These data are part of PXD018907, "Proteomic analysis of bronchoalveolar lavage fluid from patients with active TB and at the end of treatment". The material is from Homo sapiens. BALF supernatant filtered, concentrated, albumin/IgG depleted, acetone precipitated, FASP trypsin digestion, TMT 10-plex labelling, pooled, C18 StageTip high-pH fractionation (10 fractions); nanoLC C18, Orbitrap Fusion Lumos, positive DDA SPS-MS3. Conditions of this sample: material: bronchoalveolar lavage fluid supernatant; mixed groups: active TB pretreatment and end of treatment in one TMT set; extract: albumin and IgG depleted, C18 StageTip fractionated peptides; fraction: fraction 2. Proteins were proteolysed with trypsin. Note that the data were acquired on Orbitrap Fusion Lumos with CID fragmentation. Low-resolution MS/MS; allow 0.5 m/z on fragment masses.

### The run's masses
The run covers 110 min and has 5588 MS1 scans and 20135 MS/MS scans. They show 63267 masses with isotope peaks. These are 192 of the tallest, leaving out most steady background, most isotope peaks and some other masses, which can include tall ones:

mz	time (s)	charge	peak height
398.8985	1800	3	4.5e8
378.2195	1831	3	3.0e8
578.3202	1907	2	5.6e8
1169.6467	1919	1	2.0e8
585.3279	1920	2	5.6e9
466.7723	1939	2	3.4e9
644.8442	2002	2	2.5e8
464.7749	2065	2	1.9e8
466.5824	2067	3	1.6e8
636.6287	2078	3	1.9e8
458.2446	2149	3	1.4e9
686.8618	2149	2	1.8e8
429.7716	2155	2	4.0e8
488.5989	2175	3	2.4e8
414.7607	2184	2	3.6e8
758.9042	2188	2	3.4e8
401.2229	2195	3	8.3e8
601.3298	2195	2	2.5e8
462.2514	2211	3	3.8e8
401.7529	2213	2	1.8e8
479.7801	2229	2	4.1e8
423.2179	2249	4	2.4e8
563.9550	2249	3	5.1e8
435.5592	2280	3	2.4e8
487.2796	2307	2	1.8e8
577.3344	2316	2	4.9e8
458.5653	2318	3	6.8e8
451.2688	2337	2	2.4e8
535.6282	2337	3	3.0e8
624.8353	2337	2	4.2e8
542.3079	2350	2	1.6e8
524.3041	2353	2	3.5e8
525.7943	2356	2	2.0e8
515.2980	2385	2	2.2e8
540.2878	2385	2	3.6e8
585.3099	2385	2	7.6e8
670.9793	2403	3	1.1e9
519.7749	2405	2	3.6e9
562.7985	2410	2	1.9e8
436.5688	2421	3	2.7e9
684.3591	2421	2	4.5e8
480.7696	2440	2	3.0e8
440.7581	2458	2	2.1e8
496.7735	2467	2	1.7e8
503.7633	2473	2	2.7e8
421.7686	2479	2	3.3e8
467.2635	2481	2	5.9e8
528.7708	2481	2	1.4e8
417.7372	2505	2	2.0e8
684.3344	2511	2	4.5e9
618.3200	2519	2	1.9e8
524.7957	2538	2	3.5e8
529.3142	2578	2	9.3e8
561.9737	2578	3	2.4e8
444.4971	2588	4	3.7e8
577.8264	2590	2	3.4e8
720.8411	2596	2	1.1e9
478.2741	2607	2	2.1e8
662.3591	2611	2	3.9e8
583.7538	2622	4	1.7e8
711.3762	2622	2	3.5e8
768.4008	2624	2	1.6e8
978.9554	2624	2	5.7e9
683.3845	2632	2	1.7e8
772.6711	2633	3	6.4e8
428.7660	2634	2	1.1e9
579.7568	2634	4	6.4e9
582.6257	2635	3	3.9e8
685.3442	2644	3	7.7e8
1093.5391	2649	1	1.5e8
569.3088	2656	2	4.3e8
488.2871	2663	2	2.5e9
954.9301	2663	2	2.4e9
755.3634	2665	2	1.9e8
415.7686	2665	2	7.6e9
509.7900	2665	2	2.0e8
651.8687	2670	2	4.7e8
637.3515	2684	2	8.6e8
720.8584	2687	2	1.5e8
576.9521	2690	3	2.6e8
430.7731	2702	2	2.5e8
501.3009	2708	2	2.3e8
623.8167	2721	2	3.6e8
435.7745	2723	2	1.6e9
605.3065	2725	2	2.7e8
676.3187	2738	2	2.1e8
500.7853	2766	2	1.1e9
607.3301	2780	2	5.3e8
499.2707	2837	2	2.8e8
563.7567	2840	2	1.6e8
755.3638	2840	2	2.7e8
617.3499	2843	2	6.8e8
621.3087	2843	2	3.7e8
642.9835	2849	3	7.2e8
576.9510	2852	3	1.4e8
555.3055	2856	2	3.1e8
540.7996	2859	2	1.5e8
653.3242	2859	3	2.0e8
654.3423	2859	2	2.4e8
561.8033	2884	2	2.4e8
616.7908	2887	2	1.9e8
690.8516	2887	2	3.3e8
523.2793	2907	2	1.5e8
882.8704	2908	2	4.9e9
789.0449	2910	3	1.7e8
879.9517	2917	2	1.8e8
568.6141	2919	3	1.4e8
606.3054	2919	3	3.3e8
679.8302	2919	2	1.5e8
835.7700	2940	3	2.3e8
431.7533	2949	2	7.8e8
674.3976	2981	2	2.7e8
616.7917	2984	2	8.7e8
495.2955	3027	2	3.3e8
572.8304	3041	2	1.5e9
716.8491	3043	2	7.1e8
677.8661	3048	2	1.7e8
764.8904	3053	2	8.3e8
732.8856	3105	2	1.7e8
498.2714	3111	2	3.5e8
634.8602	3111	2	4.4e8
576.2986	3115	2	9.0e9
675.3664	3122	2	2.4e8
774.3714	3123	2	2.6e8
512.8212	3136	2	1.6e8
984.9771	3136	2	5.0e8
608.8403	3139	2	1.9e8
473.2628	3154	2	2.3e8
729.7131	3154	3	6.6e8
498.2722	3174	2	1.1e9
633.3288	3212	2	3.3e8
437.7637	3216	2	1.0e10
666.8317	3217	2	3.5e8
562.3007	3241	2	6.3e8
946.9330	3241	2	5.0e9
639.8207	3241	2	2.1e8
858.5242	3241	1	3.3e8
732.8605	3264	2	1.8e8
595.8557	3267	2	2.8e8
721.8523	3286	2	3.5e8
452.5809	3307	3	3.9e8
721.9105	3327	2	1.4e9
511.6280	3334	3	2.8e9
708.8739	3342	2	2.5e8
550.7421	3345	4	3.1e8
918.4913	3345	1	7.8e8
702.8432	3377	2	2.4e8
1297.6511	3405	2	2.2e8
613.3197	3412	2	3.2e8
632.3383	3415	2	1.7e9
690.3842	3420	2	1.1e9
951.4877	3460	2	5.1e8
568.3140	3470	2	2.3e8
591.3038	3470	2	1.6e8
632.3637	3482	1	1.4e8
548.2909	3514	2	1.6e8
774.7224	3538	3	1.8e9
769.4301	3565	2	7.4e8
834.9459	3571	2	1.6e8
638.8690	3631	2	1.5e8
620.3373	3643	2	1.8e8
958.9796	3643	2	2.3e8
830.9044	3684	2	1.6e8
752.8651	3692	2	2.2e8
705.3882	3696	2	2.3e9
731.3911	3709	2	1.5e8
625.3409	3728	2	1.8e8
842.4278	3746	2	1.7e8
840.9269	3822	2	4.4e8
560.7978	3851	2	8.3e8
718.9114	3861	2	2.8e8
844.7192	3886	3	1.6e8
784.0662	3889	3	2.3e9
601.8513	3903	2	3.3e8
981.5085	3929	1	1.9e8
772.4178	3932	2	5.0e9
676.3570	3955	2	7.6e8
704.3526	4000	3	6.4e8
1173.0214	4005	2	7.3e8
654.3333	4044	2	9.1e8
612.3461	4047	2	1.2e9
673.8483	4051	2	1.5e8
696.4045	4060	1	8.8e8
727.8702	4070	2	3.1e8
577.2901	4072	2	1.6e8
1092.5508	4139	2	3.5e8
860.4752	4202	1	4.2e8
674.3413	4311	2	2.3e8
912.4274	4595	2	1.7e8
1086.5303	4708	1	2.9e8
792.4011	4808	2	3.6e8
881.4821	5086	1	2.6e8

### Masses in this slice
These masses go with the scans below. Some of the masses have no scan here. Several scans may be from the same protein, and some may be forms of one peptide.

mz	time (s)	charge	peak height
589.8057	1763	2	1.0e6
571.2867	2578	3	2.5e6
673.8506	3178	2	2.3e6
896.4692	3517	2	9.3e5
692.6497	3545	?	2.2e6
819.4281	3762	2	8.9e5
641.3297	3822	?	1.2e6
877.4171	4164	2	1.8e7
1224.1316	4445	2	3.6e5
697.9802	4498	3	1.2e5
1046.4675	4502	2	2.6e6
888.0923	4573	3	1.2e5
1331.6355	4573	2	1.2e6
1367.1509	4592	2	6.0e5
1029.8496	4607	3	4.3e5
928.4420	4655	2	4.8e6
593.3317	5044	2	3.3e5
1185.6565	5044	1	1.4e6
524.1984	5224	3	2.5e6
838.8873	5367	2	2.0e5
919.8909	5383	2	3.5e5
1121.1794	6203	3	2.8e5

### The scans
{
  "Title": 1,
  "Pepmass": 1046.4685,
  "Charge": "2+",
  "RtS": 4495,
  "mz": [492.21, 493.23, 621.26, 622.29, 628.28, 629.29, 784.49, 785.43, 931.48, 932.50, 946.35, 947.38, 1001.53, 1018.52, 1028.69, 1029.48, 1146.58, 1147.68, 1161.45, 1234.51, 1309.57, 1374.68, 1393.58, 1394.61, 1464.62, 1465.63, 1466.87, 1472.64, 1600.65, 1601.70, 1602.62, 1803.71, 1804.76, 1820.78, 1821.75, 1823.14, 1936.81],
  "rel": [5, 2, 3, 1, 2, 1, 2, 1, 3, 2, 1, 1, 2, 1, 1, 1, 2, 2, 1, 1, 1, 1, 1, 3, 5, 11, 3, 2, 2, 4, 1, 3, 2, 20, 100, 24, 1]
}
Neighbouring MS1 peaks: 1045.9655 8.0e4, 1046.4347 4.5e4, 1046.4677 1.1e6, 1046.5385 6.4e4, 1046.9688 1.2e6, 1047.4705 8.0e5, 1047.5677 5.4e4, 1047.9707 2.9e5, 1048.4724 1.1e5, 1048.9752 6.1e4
Peak assignments:
mz,ion
492.21,b2
493.23,b2 isotope
621.26,b3
622.29,b3 isotope
628.28,y6
784.49,b4
785.43,b4 isotope
931.48,b5
1146.58,b7
1393.58,b9
1464.62,b10
1601.70,b12-NH3
1602.62,b12-NH3 isotope
1803.71,b14-NH3
1804.76,b14-NH3 isotope
1820.78,b14
Candidates, best first:
1. [TMT6plex]-FDEYFSQSC[Carbamidomethyl]APGSDPR - very strong

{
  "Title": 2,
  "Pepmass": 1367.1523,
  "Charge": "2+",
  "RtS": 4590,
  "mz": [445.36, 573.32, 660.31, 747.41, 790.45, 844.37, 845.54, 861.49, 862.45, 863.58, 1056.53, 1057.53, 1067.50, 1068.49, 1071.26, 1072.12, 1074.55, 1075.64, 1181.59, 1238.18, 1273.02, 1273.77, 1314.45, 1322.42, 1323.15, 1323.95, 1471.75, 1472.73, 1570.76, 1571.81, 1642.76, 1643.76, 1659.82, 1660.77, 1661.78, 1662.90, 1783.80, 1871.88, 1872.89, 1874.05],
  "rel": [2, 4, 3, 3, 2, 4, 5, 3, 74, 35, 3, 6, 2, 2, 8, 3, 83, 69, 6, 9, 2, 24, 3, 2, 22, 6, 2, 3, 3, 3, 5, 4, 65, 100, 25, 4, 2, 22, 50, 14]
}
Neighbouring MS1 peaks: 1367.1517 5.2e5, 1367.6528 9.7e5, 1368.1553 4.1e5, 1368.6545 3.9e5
Peak assignments:
mz,ion
445.36,b2
573.32,b3
660.31,b4
747.41,b5
844.37,b6-H2O
845.54,b6-NH3
862.45,b6
863.58,b6 isotope
1056.53,b8-H2O
1074.55,b8 or y10
1659.82,y15
1871.88,y17
Candidates, best first:
1. [TMT6plex]-SQQSSDPDPNC[Carbamidomethyl]VDRPVEGYLAVA - strong

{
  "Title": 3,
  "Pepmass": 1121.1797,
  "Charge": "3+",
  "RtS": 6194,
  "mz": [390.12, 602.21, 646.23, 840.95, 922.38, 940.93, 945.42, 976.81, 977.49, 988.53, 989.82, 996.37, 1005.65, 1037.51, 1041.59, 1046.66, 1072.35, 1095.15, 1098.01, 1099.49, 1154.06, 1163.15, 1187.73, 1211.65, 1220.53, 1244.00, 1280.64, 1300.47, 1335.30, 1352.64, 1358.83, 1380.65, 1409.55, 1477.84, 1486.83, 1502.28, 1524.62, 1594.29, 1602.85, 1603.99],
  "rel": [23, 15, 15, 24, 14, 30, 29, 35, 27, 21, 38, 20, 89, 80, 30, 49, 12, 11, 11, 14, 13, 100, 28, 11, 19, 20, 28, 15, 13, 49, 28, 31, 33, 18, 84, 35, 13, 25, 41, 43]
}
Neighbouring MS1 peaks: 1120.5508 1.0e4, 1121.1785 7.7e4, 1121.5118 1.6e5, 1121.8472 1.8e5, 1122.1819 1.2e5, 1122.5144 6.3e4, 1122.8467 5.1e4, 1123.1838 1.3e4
Peak assignments:
mz,ion
390.12,y3
602.21,y5
646.23,b4
840.95,y13++
922.38,b6
940.93,y15++
976.81,b15++
988.53,y8
1005.65,y16++
1037.51,b7
1041.59,b16++
1099.49,y9-H2O
1154.06,y19-H2O++
1163.15,y19++
1187.73,b18++
1211.65,y20-H2O++
1220.53,y20++
1244.00,b19++
1280.64,y10
1300.47,b20++
1352.64,b10
1358.83,y22++
1380.65,b21++
1409.55,y11
1477.84,b23-H2O++
1486.83,b23++
1502.28,y25++
1524.62,y12
1594.29,b25++
Candidates, best first:
1. [TMT6plex]-ESTVFEDLSDEAERDEYELLC[Carbamidomethyl]PDNTR - very strong

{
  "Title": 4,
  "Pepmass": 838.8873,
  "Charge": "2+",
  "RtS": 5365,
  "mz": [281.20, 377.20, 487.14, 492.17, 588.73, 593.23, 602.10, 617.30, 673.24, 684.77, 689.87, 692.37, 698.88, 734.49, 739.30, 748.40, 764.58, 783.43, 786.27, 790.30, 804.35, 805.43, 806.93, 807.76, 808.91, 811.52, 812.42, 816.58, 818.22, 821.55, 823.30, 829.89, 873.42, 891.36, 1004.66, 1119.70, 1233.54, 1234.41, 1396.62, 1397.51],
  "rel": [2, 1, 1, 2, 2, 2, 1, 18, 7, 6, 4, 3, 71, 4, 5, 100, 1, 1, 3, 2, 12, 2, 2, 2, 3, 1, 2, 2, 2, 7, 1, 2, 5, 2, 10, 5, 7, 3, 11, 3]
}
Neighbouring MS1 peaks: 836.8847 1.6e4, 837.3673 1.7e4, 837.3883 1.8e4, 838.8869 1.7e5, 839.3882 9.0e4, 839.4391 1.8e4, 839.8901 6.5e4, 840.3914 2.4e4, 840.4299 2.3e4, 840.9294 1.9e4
Peak assignments:
mz,ion
281.20,y2
804.35,b6
805.43,b6 isotope
829.89,prec-H2O++
891.36,b7
1004.66,b8 or y9
1119.70,b9
1233.54,b11
1234.41,b11 isotope
1396.62,b12
1397.51,b12 isotope
Candidates, best first:
1. [TMT6plex]-GEADAMSLDGGYVY - very strong

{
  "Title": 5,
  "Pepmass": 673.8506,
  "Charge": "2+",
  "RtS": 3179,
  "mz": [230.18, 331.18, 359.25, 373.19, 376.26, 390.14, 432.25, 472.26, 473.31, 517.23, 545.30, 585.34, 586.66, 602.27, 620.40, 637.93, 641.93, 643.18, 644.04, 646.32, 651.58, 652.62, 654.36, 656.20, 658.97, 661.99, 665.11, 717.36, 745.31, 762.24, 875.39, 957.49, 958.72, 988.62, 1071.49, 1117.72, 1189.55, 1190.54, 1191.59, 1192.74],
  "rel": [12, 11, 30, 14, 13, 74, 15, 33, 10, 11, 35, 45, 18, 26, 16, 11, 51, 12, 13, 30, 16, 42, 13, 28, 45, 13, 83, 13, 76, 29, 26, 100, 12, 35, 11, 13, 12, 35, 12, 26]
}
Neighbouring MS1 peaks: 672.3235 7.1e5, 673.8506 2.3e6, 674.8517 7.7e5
Relative to scan 3, the neutral mass is about 2014.83 Da lighter. Recurring here: scan 3's y3, y5 and y8.
Peak assignments:
mz,ion
331.18,a1
359.25,b1
373.19,y3-NH3
390.14,y3
472.26,b2
473.31,b2 isotope
585.34,b3
602.27,y5
665.11,prec-H2O++
717.36,a4
745.31,b4
762.24,y6
875.39,y7
957.49,b6
988.62,y8
1071.49,b7
Candidates, best first:
1. [TMT6plex]-ELLC[Carbamidomethyl]PDNTR - very strong

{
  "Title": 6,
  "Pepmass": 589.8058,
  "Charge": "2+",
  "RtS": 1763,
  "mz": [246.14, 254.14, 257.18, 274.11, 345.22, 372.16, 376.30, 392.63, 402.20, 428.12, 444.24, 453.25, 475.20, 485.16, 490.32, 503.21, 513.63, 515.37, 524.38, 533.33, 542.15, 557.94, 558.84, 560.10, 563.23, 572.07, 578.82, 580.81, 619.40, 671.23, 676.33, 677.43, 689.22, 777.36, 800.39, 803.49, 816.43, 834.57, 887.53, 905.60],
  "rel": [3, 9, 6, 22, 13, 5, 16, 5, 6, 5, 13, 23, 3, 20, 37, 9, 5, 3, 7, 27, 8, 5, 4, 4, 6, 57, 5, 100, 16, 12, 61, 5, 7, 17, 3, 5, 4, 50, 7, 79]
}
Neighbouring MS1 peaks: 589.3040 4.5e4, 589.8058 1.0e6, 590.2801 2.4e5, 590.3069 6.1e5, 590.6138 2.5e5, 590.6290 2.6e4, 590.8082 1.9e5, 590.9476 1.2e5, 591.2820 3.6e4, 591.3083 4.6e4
Peak assignments:
mz,ion
246.14,a2
274.11,b2
345.22,b3
376.30,y1
402.20,b4
444.24,y7-H2O++
453.25,y7++
475.20,a5
485.16,b5-H2O
490.32,y2
503.21,b5
533.33,y8++
542.15,b6-H2O
580.81,prec-H2O++
619.40,y3
671.23,b7-H2O
676.33,y4
677.43,y4 isotope
689.22,b7
777.36,y5
803.49,b8
816.43,y6-H2O
834.57,y6
887.53,y7-H2O
905.60,y7
Candidates, best first:
1. LC[Carbamidomethyl]AGTGENK[TMT6plex] - very strong

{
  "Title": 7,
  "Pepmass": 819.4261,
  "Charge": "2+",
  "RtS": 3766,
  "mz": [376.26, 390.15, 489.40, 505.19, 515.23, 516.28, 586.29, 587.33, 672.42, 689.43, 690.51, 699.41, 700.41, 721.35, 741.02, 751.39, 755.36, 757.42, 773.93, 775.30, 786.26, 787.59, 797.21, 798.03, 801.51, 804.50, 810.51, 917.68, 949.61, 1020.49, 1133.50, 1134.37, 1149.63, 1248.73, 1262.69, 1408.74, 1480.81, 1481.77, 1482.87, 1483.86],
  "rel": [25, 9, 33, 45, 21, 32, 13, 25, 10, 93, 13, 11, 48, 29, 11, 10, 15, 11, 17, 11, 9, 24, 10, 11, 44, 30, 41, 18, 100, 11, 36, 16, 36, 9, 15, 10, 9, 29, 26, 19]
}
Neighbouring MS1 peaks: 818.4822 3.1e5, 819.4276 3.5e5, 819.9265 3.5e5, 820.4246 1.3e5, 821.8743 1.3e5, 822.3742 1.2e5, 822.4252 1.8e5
Peak assignments:
mz,ion
376.26,y1
390.15,b1
489.40,y2
505.19,b2
672.42,y4-NH3
689.43,y4
690.51,y4 isotope
721.35,b4
804.50,y5
810.51,prec-H2O++
917.68,y6
949.61,b6
1020.49,b7
1133.50,y8
1134.37,y8 isotope
1149.63,b8
1248.73,y9
1262.69,b9
Candidates, best first:
1. [TMT6plex]-C[Carbamidomethyl]DSEIDAELK[TMT6plex] - very strong

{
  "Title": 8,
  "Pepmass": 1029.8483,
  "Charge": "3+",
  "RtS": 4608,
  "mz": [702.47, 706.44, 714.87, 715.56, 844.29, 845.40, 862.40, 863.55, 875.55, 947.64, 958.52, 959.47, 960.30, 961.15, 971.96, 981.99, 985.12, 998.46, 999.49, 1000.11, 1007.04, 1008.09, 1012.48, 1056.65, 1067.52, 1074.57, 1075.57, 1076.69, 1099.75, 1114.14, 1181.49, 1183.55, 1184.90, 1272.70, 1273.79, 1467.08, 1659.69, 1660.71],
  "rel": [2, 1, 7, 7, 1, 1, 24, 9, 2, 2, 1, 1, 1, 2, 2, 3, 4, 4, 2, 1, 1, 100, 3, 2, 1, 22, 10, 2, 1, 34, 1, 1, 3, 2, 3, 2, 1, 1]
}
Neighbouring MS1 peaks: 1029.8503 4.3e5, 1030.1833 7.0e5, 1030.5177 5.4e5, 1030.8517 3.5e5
Peak assignments:
mz,ion
714.87,y13++
862.40,b6
863.55,b6 isotope
947.64,y9
1074.57,b8
1075.57,b8 isotope
1272.70,y12
Candidates, best first:
1. [TMT6plex]-SQQSSDPDPNC[Carbamidomethyl]VDRPVEGYLAVAVVR - strong

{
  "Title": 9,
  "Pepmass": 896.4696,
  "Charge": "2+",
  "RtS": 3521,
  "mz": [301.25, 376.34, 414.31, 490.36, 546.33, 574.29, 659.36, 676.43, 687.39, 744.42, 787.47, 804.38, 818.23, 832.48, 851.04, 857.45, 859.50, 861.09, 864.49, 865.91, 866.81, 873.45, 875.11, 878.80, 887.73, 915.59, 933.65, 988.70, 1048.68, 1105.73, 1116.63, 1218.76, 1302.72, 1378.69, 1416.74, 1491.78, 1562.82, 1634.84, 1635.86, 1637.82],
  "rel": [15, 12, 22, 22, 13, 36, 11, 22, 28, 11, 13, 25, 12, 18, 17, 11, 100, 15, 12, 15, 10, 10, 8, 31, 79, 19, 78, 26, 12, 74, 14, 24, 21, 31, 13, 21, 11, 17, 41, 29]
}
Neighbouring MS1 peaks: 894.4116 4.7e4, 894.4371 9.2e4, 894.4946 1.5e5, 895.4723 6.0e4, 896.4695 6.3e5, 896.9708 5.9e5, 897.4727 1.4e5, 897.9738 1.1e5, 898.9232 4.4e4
Peak assignments:
mz,ion
301.25,b1
376.34,y1
414.31,b2
490.36,y2
546.33,a3
574.29,b3
659.36,a4 or y4-NH3
676.43,y4
687.39,b4
744.42,b5
787.47,y5-NH3
804.38,y5
859.50,b6
887.73,prec-H2O++
915.59,y6-H2O
933.65,y6
988.70,b7
1048.68,y7
1105.73,y8
1116.63,b8
1218.76,y9
1302.72,b10
1378.69,y10
1416.74,b11
1491.78,y11
Candidates, best first:
1. [TMT6plex]-ALC[Carbamidomethyl]IGDEQGENK[TMT6plex] - very strong

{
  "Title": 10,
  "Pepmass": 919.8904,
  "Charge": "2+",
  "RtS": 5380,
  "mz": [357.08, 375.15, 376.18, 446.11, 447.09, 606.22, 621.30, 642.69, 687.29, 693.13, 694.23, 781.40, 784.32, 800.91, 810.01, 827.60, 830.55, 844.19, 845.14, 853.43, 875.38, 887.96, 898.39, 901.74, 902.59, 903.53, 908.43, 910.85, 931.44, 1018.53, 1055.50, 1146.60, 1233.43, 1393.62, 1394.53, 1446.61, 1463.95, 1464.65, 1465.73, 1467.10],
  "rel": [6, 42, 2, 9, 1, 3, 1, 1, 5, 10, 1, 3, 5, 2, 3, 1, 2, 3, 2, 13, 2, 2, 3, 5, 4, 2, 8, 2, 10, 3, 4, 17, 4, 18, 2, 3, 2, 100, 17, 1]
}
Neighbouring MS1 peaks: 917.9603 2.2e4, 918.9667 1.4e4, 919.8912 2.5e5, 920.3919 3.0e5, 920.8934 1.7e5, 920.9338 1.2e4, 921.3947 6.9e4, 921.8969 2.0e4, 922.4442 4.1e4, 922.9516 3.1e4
Compared with scan 1, the neutral mass is about 253.16 Da lighter. The peaks in common include scan 1's b3, b4, b5, b7, b9 and b10. Moved by the same mass: scan 1's y6 to 375.15 (y4 here).
Peak assignments:
mz,ion
357.08,y4-H2O
375.15,y4
376.18,y4 isotope
446.11,y5
447.09,y5 isotope
606.22,y6
621.30,b3
693.13,y7
694.23,y7 isotope
784.32,b4
908.43,y9
931.44,b5
1018.53,b6
1055.50,y10
1146.60,b7
1233.43,b8
1393.62,b9
1394.53,b9 isotope
1446.61,b10-H2O
1464.65,b10
1465.73,b10 isotope
Candidates, best first:
1. [TMT6plex]-FDEYFSQSC[Carbamidomethyl]APGSD - very strong

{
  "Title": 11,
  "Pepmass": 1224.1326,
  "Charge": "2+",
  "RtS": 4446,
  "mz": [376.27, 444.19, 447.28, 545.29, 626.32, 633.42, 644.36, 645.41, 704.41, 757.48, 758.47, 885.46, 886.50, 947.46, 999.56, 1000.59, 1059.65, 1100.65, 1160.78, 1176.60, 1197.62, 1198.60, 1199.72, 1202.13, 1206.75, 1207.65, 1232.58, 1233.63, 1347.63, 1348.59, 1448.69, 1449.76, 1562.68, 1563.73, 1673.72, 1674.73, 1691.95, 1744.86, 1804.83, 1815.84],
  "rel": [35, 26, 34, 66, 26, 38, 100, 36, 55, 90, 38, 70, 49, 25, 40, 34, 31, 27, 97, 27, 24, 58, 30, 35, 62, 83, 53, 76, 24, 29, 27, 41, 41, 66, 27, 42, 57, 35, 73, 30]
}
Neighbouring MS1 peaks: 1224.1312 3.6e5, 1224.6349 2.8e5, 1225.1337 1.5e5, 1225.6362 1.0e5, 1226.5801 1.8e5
Peak assignments:
mz,ion
376.27,y1
444.19,b2
447.28,y2
545.29,b3
626.32,b4-H2O
633.42,y3
644.36,b4
645.41,b4 isotope
704.41,y4
757.48,b5
758.47,b5 isotope
885.46,b6
886.50,b6 isotope
947.46,y6
999.56,b7
1100.65,b8
1197.62,b9-H2O
1198.60,b9-NH3
1199.72,b9-NH3 isotope
1232.58,y9
1347.63,y10
1448.69,y11
1562.68,y12
1673.72,y13-NH3
Candidates, best first:
1. [TMT6plex]-DVTVLQNTDGNNNEAWAK[TMT6plex] - very strong

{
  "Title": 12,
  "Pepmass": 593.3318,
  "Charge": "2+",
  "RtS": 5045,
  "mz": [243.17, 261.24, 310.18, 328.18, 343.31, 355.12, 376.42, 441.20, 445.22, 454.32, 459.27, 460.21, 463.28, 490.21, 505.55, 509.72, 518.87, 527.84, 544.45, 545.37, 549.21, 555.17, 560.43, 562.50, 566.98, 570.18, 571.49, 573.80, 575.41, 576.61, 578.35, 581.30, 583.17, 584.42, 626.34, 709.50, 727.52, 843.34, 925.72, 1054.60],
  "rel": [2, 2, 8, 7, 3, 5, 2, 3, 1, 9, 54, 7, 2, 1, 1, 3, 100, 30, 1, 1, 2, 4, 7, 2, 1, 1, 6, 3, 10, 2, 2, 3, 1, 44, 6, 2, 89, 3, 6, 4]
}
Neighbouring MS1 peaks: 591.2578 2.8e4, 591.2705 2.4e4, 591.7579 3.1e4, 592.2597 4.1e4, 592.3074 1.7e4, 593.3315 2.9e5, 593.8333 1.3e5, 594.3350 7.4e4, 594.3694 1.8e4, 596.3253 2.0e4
Peak assignments:
mz,ion
261.24,y2
343.31,b1
441.20,y4-H2O
459.27,y4
460.21,y4 isotope
555.17,b3
560.43,y5
584.42,prec-H2O++
626.34,b4
727.52,b5
843.34,y8
925.72,b7
1054.60,b8
Candidates, best first:
1. [TMT6plex]-LPDATPTEL - very strong

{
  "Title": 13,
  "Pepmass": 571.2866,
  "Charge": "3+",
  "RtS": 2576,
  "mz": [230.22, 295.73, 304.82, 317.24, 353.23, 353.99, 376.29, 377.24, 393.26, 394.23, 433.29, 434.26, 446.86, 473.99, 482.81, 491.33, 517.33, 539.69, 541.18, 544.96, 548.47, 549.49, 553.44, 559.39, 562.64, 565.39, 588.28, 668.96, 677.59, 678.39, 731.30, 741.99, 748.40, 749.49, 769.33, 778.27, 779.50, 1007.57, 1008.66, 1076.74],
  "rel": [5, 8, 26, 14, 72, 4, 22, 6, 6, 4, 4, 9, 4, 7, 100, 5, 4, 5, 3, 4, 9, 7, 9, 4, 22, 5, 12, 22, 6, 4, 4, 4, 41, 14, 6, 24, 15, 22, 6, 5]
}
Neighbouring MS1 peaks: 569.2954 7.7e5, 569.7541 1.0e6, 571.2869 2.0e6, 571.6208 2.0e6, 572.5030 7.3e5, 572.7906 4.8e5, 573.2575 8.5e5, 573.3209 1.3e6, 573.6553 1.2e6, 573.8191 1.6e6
Peak assignments:
mz,ion
295.73,b3++
353.23,b4++
376.29,y1
434.26,b2
482.81,b7++
491.33,y2
562.64,b8++
565.39,prec-H2O+++
588.28,y3
668.96,b10++
731.30,y4-NH3
748.40,y4
749.49,y4 isotope
1007.57,y7
1008.66,y7 isotope
Candidates, best first:
1. [TMT6plex]-FGRN[Deamidated]GSDC[Carbamidomethyl]PDK[TMT6plex] - very strong

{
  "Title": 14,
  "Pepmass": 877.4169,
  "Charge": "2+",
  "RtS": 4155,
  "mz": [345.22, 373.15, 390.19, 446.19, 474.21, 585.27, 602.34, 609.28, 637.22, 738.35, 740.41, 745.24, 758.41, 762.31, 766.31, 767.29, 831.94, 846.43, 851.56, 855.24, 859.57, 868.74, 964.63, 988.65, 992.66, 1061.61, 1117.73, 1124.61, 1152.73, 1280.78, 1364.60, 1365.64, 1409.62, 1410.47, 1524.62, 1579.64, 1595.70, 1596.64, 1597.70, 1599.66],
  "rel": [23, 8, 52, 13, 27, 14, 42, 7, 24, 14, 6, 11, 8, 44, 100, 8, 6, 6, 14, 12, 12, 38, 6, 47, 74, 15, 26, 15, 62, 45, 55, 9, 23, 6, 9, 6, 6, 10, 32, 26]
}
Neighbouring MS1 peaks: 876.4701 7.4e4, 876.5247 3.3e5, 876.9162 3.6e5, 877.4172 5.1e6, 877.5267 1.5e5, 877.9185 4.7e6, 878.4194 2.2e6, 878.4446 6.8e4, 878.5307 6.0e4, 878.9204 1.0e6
Compared with scan 5, this peptide measures about 407.13 Da heavier. Recurring here: that scan's y3, y5, y6 and y8. Shifted by that mass: that scan's b1 to 766.31 (b4 here), b3 to 992.66 (b6 here), b4 to 1152.73 (b7 here), b6 to 1364.60 (b9 here).
Peak assignments:
mz,ion
345.22,b1
373.15,y3-NH3
390.19,y3
446.19,a2
474.21,b2
585.27,y5-NH3
602.34,y5
609.28,a3
637.22,b3
738.35,a4
745.24,y6-NH3
762.31,y6
766.31,b4
767.29,b4 isotope
851.56,a5
868.74,prec-H2O++
964.63,a6
988.65,y8
992.66,b6
1124.61,a7
1152.73,b7
1280.78,y10
1364.60,b9
1365.64,b9 isotope
1409.62,y11
1410.47,y11 isotope
1579.64,b11
Candidates, best first:
1. [TMT6plex]-DEYELLC[Carbamidomethyl]PDNTR - very strong

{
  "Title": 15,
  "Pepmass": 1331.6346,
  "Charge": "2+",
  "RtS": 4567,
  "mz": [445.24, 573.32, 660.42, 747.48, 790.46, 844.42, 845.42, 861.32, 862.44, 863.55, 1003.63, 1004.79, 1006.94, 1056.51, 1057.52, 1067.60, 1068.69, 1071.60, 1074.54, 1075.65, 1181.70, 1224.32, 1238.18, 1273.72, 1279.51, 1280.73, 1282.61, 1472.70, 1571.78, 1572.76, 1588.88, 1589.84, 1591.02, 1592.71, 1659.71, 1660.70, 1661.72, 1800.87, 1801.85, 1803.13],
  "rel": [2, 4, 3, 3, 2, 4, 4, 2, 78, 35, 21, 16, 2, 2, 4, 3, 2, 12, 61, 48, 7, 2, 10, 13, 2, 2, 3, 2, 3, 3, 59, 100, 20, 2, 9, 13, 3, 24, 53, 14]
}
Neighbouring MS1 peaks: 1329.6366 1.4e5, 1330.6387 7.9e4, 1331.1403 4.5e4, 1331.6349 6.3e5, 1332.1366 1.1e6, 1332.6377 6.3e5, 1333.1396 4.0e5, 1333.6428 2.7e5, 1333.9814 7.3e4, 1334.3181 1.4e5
Relative to scan 2, the neutral mass is about 71.04 Da lighter. Recurring here: scan 2's b2, b3, b4, b5 and b6. Shifted by that mass: scan 2's y15 to 1588.88 (y14 here), y17 to 1800.87 (y16 here).
Peak assignments:
mz,ion
445.24,b2
573.32,b3
660.42,b4
747.48,b5
844.42,b6-H2O
845.42,b6-NH3
862.44,b6
863.55,b6 isotope
1003.63,y9
1004.79,y9 isotope
1056.51,b8-H2O
1057.52,b8-NH3
1074.54,b8
1075.65,b8 isotope
1571.78,y14-NH3
1572.76,y14-NH3 isotope
1588.88,y14
1659.71,b13
1800.87,y16
Candidates, best first:
1. [TMT6plex]-SQQSSDPDPNC[Carbamidomethyl]VDRPVEGYLAV - strong

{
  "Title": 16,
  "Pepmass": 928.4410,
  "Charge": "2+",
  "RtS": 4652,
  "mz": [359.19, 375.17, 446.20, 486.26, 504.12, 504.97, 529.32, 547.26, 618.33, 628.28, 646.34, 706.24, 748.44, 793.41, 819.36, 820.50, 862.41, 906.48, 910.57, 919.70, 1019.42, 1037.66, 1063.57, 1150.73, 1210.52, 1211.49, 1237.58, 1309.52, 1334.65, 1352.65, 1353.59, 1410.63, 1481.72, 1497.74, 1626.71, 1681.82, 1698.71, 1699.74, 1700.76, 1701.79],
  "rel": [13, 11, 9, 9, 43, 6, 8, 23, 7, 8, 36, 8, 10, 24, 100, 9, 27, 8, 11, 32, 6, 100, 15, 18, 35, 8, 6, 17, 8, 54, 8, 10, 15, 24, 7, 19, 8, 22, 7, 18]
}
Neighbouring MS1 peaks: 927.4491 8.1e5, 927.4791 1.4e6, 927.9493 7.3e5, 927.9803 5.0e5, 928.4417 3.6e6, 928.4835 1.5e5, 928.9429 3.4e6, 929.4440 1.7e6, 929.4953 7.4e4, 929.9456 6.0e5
Against scan 3, this peptide measures about 1505.65 Da lighter. The peaks in common include scan 3's b4, b7 and b10.
Peak assignments:
mz,ion
359.19,b1
375.17,y3
446.20,b2
486.26,y4-H2O
504.12,y4
504.97,y4 isotope
529.32,b3-H2O
547.26,b3
618.33,a4
628.28,b4-H2O
646.34,b4
706.24,y6
793.41,b5
819.36,y7
820.50,y7 isotope
919.70,prec-H2O++
1019.42,b7-H2O
1037.66,b7
1063.57,y9
1150.73,b8
1210.52,y10
1211.49,y10 isotope
1237.58,b9
1309.52,y11
1334.65,b10-H2O
1352.65,b10
1353.59,b10 isotope
1410.63,y12
1481.72,b11
1497.74,y13
1681.82,b13
Candidates, best first:
1. [TMT6plex]-ESTVFEDLSDEAER - very strong

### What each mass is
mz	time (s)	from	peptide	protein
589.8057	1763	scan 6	LC[Carbamidomethyl]AGTGENK[TMT6plex]	LTF
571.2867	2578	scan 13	[TMT6plex]-FGRN[Deamidated]GSDC[Carbamidomethyl]PDK[TMT6plex]	LTF
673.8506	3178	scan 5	[TMT6plex]-ELLC[Carbamidomethyl]PDNTR	LTF
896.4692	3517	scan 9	[TMT6plex]-ALC[Carbamidomethyl]IGDEQGENK[TMT6plex]	LTF
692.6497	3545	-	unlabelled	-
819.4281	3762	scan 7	[TMT6plex]-C[Carbamidomethyl]DSEIDAELK[TMT6plex]	GC
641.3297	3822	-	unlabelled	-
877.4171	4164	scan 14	[TMT6plex]-DEYELLC[Carbamidomethyl]PDNTR	LTF
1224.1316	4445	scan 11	[TMT6plex]-DVTVLQNTDGNNNEAWAK[TMT6plex]	LTF
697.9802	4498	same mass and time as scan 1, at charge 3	[TMT6plex]-FDEYFSQSC[Carbamidomethyl]APGSDPR	LTF
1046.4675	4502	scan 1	[TMT6plex]-FDEYFSQSC[Carbamidomethyl]APGSDPR	LTF
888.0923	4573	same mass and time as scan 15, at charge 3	[TMT6plex]-SQQSSDPDPNC[Carbamidomethyl]VDRPVEGYLAV	LTF
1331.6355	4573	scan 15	[TMT6plex]-SQQSSDPDPNC[Carbamidomethyl]VDRPVEGYLAV	LTF
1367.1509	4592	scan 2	[TMT6plex]-SQQSSDPDPNC[Carbamidomethyl]VDRPVEGYLAVA	LTF
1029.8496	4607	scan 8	[TMT6plex]-SQQSSDPDPNC[Carbamidomethyl]VDRPVEGYLAVAVVR	LTF
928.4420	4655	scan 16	[TMT6plex]-ESTVFEDLSDEAER	LTF
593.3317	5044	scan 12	[TMT6plex]-LPDATPTEL	GC
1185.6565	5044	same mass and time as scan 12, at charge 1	[TMT6plex]-LPDATPTEL	GC
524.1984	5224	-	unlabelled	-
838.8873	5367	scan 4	[TMT6plex]-GEADAMSLDGGYVY	LTF
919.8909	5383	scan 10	[TMT6plex]-FDEYFSQSC[Carbamidomethyl]APGSD	LTF
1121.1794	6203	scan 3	[TMT6plex]-ESTVFEDLSDEAERDEYELLC[Carbamidomethyl]PDNTR	LTF

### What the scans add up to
- Scans 1, 2, 3, 4, 5, 6, 8, 9, 10, 11, 13, 14, 15 and 16: 14 peptides of Lactotransferrin (LTF, P02788). These scans cover residues 191-199, 230-255, 406-419, 436-461, 504-519, 524-535, 566-583 and 639-649 of its 710 residues.
- Scans 7 and 12: 2 peptides of Vitamin D-binding protein (GC, P02774). These scans cover residues 430-438 and 462-471 of its 474 residues.